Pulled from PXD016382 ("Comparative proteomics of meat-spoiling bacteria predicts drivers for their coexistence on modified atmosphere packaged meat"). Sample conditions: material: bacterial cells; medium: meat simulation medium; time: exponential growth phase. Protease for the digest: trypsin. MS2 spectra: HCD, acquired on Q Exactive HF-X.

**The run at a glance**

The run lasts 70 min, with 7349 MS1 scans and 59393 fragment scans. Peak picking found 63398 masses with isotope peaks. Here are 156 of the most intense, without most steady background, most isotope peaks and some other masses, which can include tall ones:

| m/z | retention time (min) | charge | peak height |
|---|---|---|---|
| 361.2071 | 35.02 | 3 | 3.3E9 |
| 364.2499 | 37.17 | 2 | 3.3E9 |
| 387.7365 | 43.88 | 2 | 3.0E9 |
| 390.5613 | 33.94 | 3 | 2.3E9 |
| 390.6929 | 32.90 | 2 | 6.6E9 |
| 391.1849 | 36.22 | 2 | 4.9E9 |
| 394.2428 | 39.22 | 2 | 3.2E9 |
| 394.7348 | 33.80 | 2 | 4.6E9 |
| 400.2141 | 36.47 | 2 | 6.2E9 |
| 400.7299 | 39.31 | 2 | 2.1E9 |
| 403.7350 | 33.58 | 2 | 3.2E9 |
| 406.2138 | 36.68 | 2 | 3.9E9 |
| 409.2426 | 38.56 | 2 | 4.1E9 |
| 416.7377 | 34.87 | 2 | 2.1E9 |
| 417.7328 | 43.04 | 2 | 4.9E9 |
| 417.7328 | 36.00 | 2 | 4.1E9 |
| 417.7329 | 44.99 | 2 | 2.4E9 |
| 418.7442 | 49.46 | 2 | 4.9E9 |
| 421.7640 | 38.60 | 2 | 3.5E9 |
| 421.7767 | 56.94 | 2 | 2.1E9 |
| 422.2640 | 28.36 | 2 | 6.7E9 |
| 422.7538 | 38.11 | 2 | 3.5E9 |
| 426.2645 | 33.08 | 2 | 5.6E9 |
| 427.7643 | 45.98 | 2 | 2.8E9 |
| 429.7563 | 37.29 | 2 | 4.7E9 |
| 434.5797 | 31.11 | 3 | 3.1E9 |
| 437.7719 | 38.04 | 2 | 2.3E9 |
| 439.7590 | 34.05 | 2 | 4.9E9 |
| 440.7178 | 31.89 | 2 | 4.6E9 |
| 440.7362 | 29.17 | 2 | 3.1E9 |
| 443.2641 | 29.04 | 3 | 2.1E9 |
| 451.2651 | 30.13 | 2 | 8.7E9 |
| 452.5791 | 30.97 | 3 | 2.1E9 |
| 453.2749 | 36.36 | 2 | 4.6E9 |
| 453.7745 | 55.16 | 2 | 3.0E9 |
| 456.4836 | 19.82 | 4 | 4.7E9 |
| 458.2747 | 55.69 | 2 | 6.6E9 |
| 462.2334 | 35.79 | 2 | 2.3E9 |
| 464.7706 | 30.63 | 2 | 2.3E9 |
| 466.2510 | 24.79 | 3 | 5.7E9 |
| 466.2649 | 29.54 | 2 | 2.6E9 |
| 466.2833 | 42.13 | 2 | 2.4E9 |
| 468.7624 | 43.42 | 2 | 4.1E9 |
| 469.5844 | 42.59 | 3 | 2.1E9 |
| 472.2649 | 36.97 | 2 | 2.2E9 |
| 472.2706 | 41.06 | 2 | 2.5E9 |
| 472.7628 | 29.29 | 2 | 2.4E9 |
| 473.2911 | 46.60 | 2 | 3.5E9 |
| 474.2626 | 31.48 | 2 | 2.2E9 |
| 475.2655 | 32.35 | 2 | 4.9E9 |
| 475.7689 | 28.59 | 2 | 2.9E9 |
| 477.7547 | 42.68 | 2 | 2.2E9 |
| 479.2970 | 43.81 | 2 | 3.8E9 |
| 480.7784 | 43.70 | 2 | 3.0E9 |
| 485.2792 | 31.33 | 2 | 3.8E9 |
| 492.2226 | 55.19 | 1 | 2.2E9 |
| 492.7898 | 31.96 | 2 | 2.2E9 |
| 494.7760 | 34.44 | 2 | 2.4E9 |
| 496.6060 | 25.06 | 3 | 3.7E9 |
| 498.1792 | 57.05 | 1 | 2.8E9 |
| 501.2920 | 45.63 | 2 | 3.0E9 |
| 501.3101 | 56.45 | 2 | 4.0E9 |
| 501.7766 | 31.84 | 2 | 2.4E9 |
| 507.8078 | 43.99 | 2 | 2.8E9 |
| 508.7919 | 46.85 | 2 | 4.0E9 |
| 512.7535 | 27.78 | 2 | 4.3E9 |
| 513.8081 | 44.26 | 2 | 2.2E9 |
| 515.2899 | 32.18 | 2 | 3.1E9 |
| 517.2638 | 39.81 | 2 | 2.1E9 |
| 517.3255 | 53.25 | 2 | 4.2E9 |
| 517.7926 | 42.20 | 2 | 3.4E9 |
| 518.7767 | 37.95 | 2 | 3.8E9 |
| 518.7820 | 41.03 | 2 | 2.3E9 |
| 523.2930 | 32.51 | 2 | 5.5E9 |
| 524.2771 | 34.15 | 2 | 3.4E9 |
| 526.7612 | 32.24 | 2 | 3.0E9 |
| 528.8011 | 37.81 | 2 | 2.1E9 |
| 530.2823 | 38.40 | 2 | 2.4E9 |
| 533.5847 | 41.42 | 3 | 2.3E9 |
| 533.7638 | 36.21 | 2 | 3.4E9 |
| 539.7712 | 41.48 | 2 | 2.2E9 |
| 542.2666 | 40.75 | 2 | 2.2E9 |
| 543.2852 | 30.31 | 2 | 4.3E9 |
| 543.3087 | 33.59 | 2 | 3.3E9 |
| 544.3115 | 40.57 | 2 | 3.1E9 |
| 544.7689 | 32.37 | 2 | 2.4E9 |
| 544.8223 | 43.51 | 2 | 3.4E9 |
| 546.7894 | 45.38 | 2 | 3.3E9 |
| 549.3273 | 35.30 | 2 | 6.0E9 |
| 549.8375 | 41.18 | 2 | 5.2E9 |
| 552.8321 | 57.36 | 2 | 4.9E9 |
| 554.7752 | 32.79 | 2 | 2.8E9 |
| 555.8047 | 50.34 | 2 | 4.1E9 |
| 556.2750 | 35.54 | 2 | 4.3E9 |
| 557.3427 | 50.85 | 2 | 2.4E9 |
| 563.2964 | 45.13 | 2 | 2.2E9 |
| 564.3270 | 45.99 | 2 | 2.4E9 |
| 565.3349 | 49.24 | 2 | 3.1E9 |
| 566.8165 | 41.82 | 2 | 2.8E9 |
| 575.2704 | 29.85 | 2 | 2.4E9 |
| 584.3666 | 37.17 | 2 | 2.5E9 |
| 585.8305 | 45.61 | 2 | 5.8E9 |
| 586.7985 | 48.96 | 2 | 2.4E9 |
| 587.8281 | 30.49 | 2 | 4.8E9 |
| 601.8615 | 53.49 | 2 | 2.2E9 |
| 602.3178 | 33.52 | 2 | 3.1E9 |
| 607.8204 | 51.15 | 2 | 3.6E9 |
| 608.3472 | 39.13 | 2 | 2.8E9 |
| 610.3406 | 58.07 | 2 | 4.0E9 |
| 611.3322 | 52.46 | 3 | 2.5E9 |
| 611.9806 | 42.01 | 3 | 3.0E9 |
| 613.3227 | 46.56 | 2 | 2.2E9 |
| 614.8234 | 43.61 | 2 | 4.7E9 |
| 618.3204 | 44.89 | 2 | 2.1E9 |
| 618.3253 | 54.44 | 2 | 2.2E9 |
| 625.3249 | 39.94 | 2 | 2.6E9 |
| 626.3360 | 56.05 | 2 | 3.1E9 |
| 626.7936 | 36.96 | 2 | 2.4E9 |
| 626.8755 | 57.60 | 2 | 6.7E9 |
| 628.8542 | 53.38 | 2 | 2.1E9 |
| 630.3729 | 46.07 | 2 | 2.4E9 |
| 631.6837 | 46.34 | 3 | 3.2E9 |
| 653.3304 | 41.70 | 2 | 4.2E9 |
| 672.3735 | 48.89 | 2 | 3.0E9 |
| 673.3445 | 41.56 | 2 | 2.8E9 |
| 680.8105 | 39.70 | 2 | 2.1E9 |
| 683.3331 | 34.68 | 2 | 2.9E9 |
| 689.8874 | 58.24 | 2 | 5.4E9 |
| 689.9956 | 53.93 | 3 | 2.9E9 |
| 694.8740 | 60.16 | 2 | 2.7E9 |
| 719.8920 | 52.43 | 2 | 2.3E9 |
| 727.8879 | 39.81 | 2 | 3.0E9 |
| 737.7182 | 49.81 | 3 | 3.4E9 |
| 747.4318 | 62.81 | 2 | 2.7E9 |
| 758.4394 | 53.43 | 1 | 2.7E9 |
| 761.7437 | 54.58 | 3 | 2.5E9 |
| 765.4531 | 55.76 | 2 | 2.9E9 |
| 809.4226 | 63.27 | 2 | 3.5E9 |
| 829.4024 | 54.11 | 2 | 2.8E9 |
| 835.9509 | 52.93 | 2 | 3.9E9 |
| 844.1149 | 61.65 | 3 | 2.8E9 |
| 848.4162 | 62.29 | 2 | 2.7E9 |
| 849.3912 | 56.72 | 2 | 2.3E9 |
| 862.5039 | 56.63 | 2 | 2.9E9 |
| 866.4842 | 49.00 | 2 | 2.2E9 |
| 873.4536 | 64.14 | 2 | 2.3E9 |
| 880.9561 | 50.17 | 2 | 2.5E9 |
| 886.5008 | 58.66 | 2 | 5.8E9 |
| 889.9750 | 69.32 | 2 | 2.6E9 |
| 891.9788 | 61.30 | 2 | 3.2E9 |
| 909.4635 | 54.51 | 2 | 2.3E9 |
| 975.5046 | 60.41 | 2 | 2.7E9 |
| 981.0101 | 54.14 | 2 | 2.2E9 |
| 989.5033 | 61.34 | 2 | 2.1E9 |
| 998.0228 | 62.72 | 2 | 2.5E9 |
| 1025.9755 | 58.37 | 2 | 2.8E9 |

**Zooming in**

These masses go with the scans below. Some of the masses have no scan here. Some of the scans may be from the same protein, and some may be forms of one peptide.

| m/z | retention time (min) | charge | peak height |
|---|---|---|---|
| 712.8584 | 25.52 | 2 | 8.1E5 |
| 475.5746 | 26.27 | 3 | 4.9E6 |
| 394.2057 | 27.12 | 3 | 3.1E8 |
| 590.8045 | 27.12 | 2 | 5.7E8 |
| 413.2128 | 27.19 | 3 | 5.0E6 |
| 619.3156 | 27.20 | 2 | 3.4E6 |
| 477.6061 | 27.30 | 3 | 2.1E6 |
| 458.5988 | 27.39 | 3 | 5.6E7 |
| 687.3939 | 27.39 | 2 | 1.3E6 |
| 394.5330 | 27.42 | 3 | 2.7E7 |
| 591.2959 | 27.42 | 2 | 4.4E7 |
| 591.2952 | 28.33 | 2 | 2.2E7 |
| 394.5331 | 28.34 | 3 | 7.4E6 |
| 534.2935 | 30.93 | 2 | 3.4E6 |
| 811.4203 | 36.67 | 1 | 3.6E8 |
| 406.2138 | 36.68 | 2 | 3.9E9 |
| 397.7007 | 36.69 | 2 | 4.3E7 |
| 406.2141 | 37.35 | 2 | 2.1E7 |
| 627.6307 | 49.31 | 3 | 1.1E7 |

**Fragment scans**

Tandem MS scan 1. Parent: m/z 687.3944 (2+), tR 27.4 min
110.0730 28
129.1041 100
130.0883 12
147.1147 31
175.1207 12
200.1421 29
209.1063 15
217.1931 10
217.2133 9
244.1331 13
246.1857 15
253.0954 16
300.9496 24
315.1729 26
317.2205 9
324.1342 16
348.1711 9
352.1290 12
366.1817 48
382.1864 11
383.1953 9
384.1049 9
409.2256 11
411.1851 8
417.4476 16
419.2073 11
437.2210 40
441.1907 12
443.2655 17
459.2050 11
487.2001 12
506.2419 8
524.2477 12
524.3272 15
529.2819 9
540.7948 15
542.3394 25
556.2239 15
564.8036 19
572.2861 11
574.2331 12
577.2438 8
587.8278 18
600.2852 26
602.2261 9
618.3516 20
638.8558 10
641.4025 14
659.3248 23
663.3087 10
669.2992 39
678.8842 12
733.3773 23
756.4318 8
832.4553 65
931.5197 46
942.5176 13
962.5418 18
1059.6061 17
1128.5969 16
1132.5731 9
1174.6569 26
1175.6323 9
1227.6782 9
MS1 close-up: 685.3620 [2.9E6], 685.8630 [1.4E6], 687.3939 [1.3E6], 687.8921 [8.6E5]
Peak identities: y1 (147.1147) | y2 (246.1857) | y3 (317.2205) | y6 (618.3516) | y7 (733.3773) | y8 (832.4553) | y9 (931.5197) | y10 (1059.6061) | y11 (1174.6569) | y11++ (587.8278) | b2 (200.1421) | b3 (315.1729) | b4 (443.2655) | b5 (542.3394) | b6 (641.4025) | b7 (756.4318) | b10++ (529.2819) | b11 (1128.5969) | b11++ (564.8036) | b12 (1227.6782) | y1-H2O (129.1041) | y1-NH3 (130.0883) | b5-H2O (524.3272) | precursor-NH3++ (678.8842)
Best hit: AKDKVVDATEAVK
Reliability: 99%
Source protein: CsbD family protein (C122C_0589, A0A9Q3SYP7)

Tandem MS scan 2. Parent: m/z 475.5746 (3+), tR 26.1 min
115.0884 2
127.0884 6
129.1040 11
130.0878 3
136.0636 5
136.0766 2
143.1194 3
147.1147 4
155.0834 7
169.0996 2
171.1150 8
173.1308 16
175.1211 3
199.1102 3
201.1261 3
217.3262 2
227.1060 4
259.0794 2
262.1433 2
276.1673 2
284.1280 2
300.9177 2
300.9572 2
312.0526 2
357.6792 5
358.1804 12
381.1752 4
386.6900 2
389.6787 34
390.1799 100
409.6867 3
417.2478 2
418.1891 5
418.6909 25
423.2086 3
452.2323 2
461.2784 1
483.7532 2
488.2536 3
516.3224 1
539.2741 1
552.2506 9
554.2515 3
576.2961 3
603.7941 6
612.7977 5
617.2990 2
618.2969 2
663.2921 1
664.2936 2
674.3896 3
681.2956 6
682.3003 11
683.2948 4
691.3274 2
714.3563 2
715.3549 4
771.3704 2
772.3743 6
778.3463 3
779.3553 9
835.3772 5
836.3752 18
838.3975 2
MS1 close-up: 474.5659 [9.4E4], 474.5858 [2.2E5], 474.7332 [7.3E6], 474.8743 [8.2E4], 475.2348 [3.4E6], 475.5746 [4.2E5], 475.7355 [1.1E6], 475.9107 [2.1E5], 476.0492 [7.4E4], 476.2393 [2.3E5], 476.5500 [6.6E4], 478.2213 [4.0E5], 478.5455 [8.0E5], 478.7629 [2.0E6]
Peak identities: y1 (147.1147) | y2 (262.1433) | y4 (461.2784) | y5 (576.2961) | y6 (691.3274) | y7 (838.3975) | y8++ (483.7532) | y10++ (612.7977) | b2 (201.1261) | y1-H2O (129.1040) | y1-NH3 (130.0878) | y9-H2O++ (539.2741) | y10-H2O++ (603.7941) | a2 (173.1308)
Best hit: TVEEKFDN[Deamidated]AKDK
Reliability: 90%
Source protein: CsbD family protein (C122C_0589, A0A9Q3SYP7)

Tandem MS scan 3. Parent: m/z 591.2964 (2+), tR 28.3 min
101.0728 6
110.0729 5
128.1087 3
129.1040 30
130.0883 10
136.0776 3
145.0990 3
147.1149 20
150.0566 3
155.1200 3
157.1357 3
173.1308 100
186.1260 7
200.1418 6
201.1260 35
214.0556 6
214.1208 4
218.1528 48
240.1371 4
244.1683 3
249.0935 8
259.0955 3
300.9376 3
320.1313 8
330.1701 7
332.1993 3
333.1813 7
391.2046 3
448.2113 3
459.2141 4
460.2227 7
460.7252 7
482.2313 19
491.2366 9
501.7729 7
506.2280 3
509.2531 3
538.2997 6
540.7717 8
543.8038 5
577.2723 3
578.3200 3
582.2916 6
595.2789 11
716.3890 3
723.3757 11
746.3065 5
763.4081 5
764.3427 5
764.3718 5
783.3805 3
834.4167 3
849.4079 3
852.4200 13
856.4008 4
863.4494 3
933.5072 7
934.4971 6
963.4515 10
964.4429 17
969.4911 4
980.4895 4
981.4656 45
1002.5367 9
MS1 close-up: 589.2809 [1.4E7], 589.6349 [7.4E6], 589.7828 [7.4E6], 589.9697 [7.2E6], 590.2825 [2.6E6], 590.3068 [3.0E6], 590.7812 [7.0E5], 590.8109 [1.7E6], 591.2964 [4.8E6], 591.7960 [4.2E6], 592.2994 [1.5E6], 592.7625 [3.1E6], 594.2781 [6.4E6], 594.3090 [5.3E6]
Relative to scan 2, the neutral mass is about 243.12 Da lighter. Shared peaks include scan 2's b2 and y1. Moved by the same mass, divided by the ion's charge: that scan's y4 to 218.1528 (y2 here), y5 to 333.1813 (y3 here), y6 to 448.2113 (y4 here), y7 to 595.2789 (y5 here), y10++ to 491.2366 (y8++ here).
Peak identities: y1 (147.1149) | y2 (218.1528) | y3 (333.1813) | y4 (448.2113) | y5 (595.2789) | y6 (723.3757) | y7 (852.4200) | y8 (981.4656) | y8++ (491.2366) | y9++ (540.7717) | b2 (201.1260) | b3 (330.1701) | b4 (459.2141) | b7 (849.4079) | b8 (964.4429) | y1-H2O (129.1040) | y1-NH3 (130.0883) | y2-H2O (200.1418) | y5-H2O (577.2723) | y7-H2O (834.4167) | y8-H2O (963.4515) | y8-H2O++ (482.2313) | a2 (173.1308) | precursor-H2O++ (582.2916) | internal EE (259.0955) | internal KFD (391.2046) | internal KFDN[Deamidated] (506.2280)
Best hit: TVEEKFDN[Deamidated]AK
Reliability: 99%
Source protein: CsbD family protein (C122C_0589, A0A9Q3SYP7)

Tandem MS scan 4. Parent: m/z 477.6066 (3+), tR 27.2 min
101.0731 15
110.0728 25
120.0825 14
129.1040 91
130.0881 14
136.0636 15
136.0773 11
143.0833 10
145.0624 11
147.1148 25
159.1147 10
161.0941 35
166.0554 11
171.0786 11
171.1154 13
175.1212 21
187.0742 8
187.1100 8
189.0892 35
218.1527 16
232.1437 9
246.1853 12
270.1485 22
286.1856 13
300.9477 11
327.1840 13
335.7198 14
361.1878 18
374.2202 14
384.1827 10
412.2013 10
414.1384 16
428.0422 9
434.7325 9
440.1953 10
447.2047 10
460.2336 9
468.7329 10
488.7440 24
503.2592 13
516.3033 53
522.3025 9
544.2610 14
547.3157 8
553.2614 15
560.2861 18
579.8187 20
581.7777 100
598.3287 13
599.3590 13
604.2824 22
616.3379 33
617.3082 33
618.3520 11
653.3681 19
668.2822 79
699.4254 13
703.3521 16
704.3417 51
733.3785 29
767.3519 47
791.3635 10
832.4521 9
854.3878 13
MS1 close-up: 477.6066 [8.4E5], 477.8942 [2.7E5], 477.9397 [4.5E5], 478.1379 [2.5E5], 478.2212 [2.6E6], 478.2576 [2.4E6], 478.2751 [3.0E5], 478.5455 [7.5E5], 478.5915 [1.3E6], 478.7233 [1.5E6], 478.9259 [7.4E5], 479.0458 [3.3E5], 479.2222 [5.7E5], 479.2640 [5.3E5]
Peak identities: y1 (147.1148) | y2 (246.1853) | y3++ (159.1147) | y5 (547.3157) | y6 (618.3520) | y7 (733.3785) | y8 (832.4521) | y11++ (616.3379) | b5 (599.3590) | y1-H2O (129.1040) | y1-NH3 (130.0881)
Best hit: AKDK[Carbamidomethyl]VVDATEAVK
Reliability: 20%
Lower-ranked matches: AKD[Carbamidomethyl]KVVDATEAVK (confidence 10%)
The site of the modification is ambiguous.
Source protein: CsbD family protein (C122C_0589, A0A9Q3SYP7), if the peptide is right

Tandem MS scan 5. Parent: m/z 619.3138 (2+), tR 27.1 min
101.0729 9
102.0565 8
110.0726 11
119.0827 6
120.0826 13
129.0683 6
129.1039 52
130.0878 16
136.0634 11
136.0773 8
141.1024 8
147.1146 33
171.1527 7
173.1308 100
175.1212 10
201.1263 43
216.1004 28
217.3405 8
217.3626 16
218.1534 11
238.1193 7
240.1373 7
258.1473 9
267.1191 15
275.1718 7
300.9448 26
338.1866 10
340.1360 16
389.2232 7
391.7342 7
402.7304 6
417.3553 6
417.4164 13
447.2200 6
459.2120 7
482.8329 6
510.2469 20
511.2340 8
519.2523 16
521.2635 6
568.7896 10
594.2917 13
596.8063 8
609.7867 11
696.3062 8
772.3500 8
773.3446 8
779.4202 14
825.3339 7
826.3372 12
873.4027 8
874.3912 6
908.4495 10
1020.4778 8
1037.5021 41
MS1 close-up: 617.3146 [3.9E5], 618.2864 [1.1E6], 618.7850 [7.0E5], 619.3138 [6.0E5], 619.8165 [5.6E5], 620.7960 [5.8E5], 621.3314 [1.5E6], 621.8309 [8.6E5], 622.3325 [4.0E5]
Relative to scan 3, the neutral mass is about 56.03 Da heavier. The peaks in common include that scan's b2, b4, y1 and y2. Shifted by that mass, divided by the ion's charge: scan 3's b8 to 1020.4778, y6 to 779.4202, y7 to 908.4495, y8 to 1037.5021, y8++ to 519.2523.
Peak identities: y1 (147.1146) | y2 (218.1534) | y4 (447.2200) | y5 (594.2917) | y6 (779.4202) | y7 (908.4495) | y8 (1037.5021) | y8++ (519.2523) | y9++ (568.7896) | b2 (201.1263) | b4 (459.2120) | b8 (1020.4778) | y1-H2O (129.1039) | y1-NH3 (130.0878) | y8-H2O++ (510.2469) | a2 (173.1308) | imm. E (102.0565) | imm. F (120.0826)
Best hit: TVEEK[Carbamidomethyl]FDNAK
Reliability: 90%
Source protein: CsbD family protein (C122C_0589, A0A9Q3SYP7)

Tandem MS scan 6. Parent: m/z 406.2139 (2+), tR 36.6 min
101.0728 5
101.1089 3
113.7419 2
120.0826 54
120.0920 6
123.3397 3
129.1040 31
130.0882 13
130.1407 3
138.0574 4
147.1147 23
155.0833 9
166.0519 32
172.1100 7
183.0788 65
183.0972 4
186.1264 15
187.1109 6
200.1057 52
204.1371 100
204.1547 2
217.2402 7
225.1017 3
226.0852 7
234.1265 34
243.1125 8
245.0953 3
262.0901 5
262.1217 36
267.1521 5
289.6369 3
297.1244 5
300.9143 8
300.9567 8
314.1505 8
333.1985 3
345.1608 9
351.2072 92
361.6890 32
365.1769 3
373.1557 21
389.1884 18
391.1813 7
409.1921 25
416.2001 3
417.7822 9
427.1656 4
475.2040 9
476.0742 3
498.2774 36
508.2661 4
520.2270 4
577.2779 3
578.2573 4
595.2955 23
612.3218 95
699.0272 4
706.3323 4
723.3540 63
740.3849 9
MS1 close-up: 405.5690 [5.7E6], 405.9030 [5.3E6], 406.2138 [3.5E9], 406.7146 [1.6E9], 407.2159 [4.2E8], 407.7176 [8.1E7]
Peak identities: y1 (147.1147) | y2 (204.1371) | y3 (351.2072) | y4 (498.2774) | y5 (612.3218) | y6 (740.3849) | b2 (200.1057) | b3 (314.1505) | y1-H2O (129.1040) | y1-NH3 (130.0882) | y2-H2O (186.1264) | y2-NH3 (187.1109) | y3-H2O (333.1985) | y5-NH3 (595.2955) | y6-NH3 (723.3540) | b2-NH3 (183.0788) | b3-NH3 (297.1244) | a2 (172.1100) | internal NF-CO (234.1265) | internal QN (243.1125) | internal NF (262.1217) | internal NFF (409.1921) | imm. Q (101.0728) | imm. K (101.1089) | imm. F (120.0826)
Best hit: AQNFFGK
Reliability: 99%
Source protein: CsbD family protein (C122C_0589, A0A9Q3SYP7)

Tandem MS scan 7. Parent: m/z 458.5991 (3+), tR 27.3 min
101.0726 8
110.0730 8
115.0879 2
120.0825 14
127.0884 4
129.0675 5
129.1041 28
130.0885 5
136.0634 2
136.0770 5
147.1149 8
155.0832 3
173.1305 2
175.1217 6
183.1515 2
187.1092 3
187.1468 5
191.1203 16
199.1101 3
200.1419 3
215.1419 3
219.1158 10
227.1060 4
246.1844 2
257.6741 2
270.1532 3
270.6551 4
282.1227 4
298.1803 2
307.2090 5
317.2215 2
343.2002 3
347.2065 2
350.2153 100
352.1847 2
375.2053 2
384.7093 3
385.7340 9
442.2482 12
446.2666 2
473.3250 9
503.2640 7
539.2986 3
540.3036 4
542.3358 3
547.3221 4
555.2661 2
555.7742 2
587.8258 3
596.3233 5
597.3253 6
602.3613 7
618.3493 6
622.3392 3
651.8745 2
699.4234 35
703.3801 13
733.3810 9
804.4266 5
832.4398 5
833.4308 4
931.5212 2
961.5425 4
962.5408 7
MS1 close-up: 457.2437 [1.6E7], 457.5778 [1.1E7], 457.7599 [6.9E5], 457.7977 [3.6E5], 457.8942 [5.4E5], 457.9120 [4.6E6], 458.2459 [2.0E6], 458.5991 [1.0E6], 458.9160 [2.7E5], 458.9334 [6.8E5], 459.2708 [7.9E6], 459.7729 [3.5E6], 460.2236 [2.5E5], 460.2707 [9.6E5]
The same neutral mass as scan 1, in a different charge state and at about the same time. The peaks in common include scan 1's b5, y1, y2, y3, y6, y7, y9 and y11++.
Peak identities: y1 (147.1149) | y2 (246.1844) | y3 (317.2215) | y4 (446.2666) | y6 (618.3493) | y7 (733.3810) | y9 (931.5212) | y11++ (587.8258) | y12++ (651.8745) | b2 (200.1419) | b5 (542.3358) | y1-H2O (129.1041) | y1-NH3 (130.0885)
Best hit: AKDKVVDATEAVK
Reliability: 90%
Source protein: CsbD family protein (C122C_0589, A0A9Q3SYP7)

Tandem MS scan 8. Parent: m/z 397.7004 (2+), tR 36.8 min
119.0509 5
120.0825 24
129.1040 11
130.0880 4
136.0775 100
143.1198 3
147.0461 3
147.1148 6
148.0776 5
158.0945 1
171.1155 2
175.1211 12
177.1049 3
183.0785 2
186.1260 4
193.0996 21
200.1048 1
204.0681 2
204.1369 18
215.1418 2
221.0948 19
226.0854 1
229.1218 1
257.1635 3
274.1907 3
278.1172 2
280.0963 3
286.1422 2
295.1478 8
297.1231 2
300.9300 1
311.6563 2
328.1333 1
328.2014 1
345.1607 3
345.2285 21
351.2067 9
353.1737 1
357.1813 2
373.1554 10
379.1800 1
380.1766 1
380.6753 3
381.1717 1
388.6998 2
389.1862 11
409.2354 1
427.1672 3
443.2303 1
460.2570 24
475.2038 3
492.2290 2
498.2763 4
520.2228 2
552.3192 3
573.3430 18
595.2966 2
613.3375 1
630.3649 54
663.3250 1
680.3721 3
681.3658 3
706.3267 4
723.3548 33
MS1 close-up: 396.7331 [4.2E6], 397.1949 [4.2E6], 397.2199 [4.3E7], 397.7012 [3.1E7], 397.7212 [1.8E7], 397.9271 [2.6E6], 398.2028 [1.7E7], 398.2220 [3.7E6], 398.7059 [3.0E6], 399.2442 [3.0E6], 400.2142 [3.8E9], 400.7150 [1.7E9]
Compared with scan 6, this peptide measures about 17.03 Da lighter. Shared peaks include that scan's b2, y1, y2, y3 and y4. Shifted by that mass: that scan's b3 to 297.1231, y5 to 595.2966, y6 to 723.3548.
Peak identities: y1 (147.1148) | y2 (204.1369) | y3 (351.2067) | y4 (498.2763) | y5 (595.2966) | y6 (723.3548) | b2 (200.1048) | b3 (297.1231) | y1-H2O (129.1040) | y1-NH3 (130.0880) | y2-H2O (186.1260) | y6-NH3 (706.3267) | b2-NH3 (183.0785) | b3-NH3 (280.0963) | b4-NH3 (427.1672) | precursor-NH3++ (389.1862) | internal QN[Ammonia-loss]F (373.1554) | internal QN[Ammonia-loss]FF (520.2228) | imm. F (120.0825)
Best hit: AQN[Ammonia-loss]FFGK
Reliability: 65%
Lower-ranked matches: AQ[Ammonia-loss]NFFGK (confidence 10%)
The site of the modification is ambiguous.
Source protein: CsbD family protein (C122C_0589, A0A9Q3SYP7), if the peptide is right

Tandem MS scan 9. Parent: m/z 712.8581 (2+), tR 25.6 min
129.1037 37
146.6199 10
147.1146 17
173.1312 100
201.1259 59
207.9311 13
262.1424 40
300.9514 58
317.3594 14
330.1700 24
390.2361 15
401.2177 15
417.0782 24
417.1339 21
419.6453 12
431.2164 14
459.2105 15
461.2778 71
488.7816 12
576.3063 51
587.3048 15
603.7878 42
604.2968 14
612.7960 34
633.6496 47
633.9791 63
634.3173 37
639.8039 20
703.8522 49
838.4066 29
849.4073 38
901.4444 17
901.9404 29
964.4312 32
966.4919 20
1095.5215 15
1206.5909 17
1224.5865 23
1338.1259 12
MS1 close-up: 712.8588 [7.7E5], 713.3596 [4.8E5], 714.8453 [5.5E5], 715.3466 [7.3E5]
The same neutral mass as scan 2, at another charge. The peaks in common include that scan's b2, y1, y2, y4, y5, y7 and y10++.
Peak identities: y1 (147.1146) | y2 (262.1424) | y3 (390.2361) | y4 (461.2778) | y5 (576.3063) | y7 (838.4066) | y8 (966.4919) | y9 (1095.5215) | y10 (1224.5865) | y10++ (612.7960) | b2 (201.1259) | b3 (330.1700) | b4 (459.2105) | b5 (587.3048) | b7 (849.4073) | b8 (964.4312) | b11++ (639.8039) | y1-H2O (129.1037) | y10-H2O (1206.5909) | y10-H2O++ (603.7878) | a2 (173.1312) | a4 (431.2164) | precursor-H2O++ (703.8522)
Best hit: TVEEKFDN[Deamidated]AKDK
Reliability: 99%
Source protein: CsbD family protein (C122C_0589, A0A9Q3SYP7)

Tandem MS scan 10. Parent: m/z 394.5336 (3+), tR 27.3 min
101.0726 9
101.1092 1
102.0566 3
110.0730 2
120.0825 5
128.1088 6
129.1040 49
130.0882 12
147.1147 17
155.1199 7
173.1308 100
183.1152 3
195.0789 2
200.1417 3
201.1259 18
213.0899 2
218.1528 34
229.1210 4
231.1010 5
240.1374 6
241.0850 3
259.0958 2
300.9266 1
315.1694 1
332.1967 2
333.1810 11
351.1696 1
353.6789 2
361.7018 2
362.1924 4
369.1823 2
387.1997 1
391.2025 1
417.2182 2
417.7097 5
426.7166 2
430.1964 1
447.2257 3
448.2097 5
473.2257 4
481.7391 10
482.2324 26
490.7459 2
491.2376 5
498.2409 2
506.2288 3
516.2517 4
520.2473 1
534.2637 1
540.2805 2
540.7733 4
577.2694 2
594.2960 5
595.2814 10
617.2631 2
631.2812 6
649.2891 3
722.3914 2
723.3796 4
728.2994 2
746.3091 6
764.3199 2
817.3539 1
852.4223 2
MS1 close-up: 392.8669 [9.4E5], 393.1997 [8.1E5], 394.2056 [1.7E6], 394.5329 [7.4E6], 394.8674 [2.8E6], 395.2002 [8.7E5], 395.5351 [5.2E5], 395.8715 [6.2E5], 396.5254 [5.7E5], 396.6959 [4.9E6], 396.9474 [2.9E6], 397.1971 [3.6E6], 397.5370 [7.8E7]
The same neutral mass as scan 3, in a different charge state. The peaks in common include that scan's y2, y3, y4, y5, y6, y7, y8++ and y9++.
Peak identities: y1 (147.1147) | y2 (218.1528) | y3 (333.1810) | y4 (448.2097) | y5 (595.2814) | y6 (723.3796) | y6++ (362.1924) | y7 (852.4223) | y7++ (426.7166) | y8++ (491.2376) | y9++ (540.7733) | b2 (201.1259) | y1-H2O (129.1040) | y1-NH3 (130.0882) | y2-H2O (200.1417) | y3-H2O (315.1694) | y4-H2O (430.1964) | y5-H2O (577.2694) | y6-NH3++ (353.6789) | y7-H2O++ (417.7097) | y8-H2O++ (482.2324) | b2-H2O (183.1152) | a2 (173.1308) | internal VE (229.1210) | internal EE-CO (231.1010) | internal EE-H2O (241.0850) | internal EE (259.0958) | internal KFD (391.2025) | internal KFDN[Deamidated] (506.2288) | internal EKFD (520.2473) | internal EEKF (534.2637) | imm. K (101.1092) | imm. E (102.0566) | imm. F (120.0825)
Best hit: TVEEKFDN[Deamidated]AK
Reliability: 98%
Source protein: CsbD family protein (C122C_0589, A0A9Q3SYP7)

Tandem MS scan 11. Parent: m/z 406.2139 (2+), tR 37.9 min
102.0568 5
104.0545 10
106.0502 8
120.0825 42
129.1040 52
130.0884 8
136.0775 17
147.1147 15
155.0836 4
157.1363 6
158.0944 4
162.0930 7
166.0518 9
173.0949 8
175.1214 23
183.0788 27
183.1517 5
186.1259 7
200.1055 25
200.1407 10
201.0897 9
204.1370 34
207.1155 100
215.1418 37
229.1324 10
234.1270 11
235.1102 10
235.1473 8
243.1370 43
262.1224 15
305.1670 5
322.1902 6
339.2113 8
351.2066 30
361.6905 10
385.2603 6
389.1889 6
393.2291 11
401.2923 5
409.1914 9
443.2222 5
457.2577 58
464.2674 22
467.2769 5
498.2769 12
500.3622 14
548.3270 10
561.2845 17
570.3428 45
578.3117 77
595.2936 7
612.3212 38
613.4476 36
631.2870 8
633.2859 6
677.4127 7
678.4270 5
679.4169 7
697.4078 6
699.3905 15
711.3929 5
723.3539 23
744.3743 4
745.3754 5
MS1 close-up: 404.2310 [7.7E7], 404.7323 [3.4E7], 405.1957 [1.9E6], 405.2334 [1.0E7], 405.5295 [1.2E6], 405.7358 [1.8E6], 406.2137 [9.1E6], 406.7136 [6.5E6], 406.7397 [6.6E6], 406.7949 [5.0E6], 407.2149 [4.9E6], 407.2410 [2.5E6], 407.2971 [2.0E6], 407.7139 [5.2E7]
The same precursor as scan 6. Recurring here: scan 6's b2, y1, y2, y3, y4 and y5.
Peak identities: y1 (147.1147) | y2 (204.1370) | y3 (351.2066) | y4 (498.2769) | y5 (612.3212) | b2 (200.1055) | y1-H2O (129.1040) | y1-NH3 (130.0884) | y2-H2O (186.1259) | y5-NH3 (595.2936) | y6-NH3 (723.3539) | b2-NH3 (183.0788) | internal NFF (409.1914) | imm. F (120.0825)
Best hit: AQNFFGK
Reliability: 99%
Source protein: CsbD family protein (C122C_0589, A0A9Q3SYP7)

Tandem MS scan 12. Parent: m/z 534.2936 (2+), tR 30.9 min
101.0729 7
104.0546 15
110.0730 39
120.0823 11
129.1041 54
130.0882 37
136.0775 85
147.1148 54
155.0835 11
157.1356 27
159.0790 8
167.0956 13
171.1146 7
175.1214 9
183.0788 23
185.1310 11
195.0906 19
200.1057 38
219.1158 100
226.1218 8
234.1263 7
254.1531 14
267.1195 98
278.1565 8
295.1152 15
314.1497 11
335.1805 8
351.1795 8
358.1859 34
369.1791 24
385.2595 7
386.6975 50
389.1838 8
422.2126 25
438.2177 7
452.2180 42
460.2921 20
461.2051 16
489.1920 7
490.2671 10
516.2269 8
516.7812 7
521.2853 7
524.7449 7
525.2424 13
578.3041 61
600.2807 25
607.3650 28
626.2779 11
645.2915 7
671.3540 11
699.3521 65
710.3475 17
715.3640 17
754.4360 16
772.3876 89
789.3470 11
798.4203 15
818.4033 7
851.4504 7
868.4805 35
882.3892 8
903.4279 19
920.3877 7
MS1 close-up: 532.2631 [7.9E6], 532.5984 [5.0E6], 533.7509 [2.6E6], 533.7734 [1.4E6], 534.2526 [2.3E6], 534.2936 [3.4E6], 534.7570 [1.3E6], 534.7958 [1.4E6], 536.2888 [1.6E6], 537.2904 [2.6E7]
Against scan 6, the neutral mass is about 256.16 Da heavier. Recurring here: that scan's b2, b3 and y1. Moved by the same mass: that scan's y2 to 460.2921 (y4 here), y3 to 607.3650 (y5 here), y4 to 754.4360 (y6 here), y5 to 868.4805 (y7 here).
Peak identities: y1 (147.1148) | y4 (460.2921) | y5 (607.3650) | y6 (754.4360) | y7 (868.4805) | b2 (200.1057) | b3 (314.1497) | y1-H2O (129.1041) | y1-NH3 (130.0882) | y3-H2O (385.2595) | y7-NH3 (851.4504) | b2-NH3 (183.0788) | imm. Q (101.0729) | imm. F (120.0823)
Best hit: AQNFFGK[Carbamidomethyl]AK
Reliability: 70%
Source protein: CsbD family protein (C122C_0589, A0A9Q3SYP7), if the peptide is right

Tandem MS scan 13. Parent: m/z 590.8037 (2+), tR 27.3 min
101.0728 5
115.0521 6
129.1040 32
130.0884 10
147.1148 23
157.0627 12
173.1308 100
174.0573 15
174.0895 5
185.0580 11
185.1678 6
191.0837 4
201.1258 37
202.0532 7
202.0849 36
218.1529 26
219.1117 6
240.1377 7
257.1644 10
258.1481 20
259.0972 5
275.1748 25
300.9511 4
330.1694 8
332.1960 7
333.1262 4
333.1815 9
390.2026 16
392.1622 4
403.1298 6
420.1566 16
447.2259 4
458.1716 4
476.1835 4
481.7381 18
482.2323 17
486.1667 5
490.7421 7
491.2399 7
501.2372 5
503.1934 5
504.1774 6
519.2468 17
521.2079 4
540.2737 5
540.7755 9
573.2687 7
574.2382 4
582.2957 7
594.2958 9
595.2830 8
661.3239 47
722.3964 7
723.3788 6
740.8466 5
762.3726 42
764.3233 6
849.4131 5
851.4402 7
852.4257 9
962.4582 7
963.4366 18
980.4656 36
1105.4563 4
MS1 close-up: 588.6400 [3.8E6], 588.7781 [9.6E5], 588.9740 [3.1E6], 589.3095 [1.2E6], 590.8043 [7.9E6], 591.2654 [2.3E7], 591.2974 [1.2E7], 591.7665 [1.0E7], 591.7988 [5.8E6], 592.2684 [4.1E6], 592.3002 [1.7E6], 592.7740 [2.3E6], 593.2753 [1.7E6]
Compared with scan 3, this peptide measures about 0.99 Da lighter. Recurring here: that scan's b2, b3, b7, y1 and y2. Shifted by that mass: scan 3's b8 to 963.4366, y3 to 332.1960, y4 to 447.2259, y5 to 594.2958, y6 to 722.3964.
Peak identities: y1 (147.1148) | y2 (218.1529) | y3 (332.1960) | y4 (447.2259) | y5 (594.2958) | y6 (722.3964) | y7 (851.4402) | y8 (980.4656) | y8++ (490.7421) | y9++ (540.2737) | b2 (201.1258) | b3 (330.1694) | b7 (849.4131) | b8 (963.4366) | b8++ (482.2323) | y1-H2O (129.1040) | y1-NH3 (130.0884) | y8-H2O (962.4582) | y8-H2O++ (481.7381) | a2 (173.1308) | precursor-NH3++ (582.2957) | internal EK-H2O (240.1377) | internal EK (258.1481) | internal EE (259.0972) | y8++ isotope (491.2399)
Best hit: TVEEKFDNAK
Reliability: 99%
Source protein: CsbD family protein (C122C_0589, A0A9Q3SYP7)

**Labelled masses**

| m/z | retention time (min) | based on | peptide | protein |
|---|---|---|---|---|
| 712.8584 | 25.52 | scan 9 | TVEEKFDN[Deamidated]AKDK | CsbD family protein (A0A9Q3SYP7) |
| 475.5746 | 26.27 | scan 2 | TVEEKFDN[Deamidated]AKDK | CsbD family protein (A0A9Q3SYP7) |
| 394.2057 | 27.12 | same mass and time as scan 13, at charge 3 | TVEEKFDNAK | CsbD family protein (A0A9Q3SYP7) |
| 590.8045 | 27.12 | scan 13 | TVEEKFDNAK | CsbD family protein (A0A9Q3SYP7) |
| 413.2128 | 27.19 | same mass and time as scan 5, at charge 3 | TVEEK[Carbamidomethyl]FDNAK | CsbD family protein (A0A9Q3SYP7) |
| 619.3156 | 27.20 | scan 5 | TVEEK[Carbamidomethyl]FDNAK | CsbD family protein (A0A9Q3SYP7) |
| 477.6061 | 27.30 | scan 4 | AKDK[Carbamidomethyl]VVDATEAVK (only a guess) | CsbD family protein (A0A9Q3SYP7), if the peptide is right |
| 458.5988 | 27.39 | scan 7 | AKDKVVDATEAVK | CsbD family protein (A0A9Q3SYP7) |
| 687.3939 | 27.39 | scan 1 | AKDKVVDATEAVK | CsbD family protein (A0A9Q3SYP7) |
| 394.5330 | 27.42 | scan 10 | TVEEKFDN[Deamidated]AK | CsbD family protein (A0A9Q3SYP7) |
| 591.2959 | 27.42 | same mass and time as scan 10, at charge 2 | TVEEKFDN[Deamidated]AK | CsbD family protein (A0A9Q3SYP7) |
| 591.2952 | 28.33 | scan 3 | TVEEKFDN[Deamidated]AK | CsbD family protein (A0A9Q3SYP7) |
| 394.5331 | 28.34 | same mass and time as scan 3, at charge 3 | TVEEKFDN[Deamidated]AK | CsbD family protein (A0A9Q3SYP7) |
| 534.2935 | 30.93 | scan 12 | AQNFFGK[Carbamidomethyl]AK (uncertain) | CsbD family protein (A0A9Q3SYP7), if the peptide is right |
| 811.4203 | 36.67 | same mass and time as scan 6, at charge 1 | AQNFFGK | CsbD family protein (A0A9Q3SYP7) |
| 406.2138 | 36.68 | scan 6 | AQNFFGK | CsbD family protein (A0A9Q3SYP7) |
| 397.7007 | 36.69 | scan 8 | AQN[Ammonia-loss]FFGK (uncertain) | CsbD family protein (A0A9Q3SYP7), if the peptide is right |
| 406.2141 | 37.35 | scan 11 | AQNFFGK | CsbD family protein (A0A9Q3SYP7) |
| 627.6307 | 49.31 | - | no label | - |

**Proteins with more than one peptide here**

- Scans 1, 2, 3, 5, 6, 7, 9, 10, 11 and 13: 4 peptides of CsbD family protein (C122C_0589, A0A9Q3SYP7). These scans cover residues 2-13 and 37-56 of its 75 residues. Scans 4, 8 and 12 may belong here too.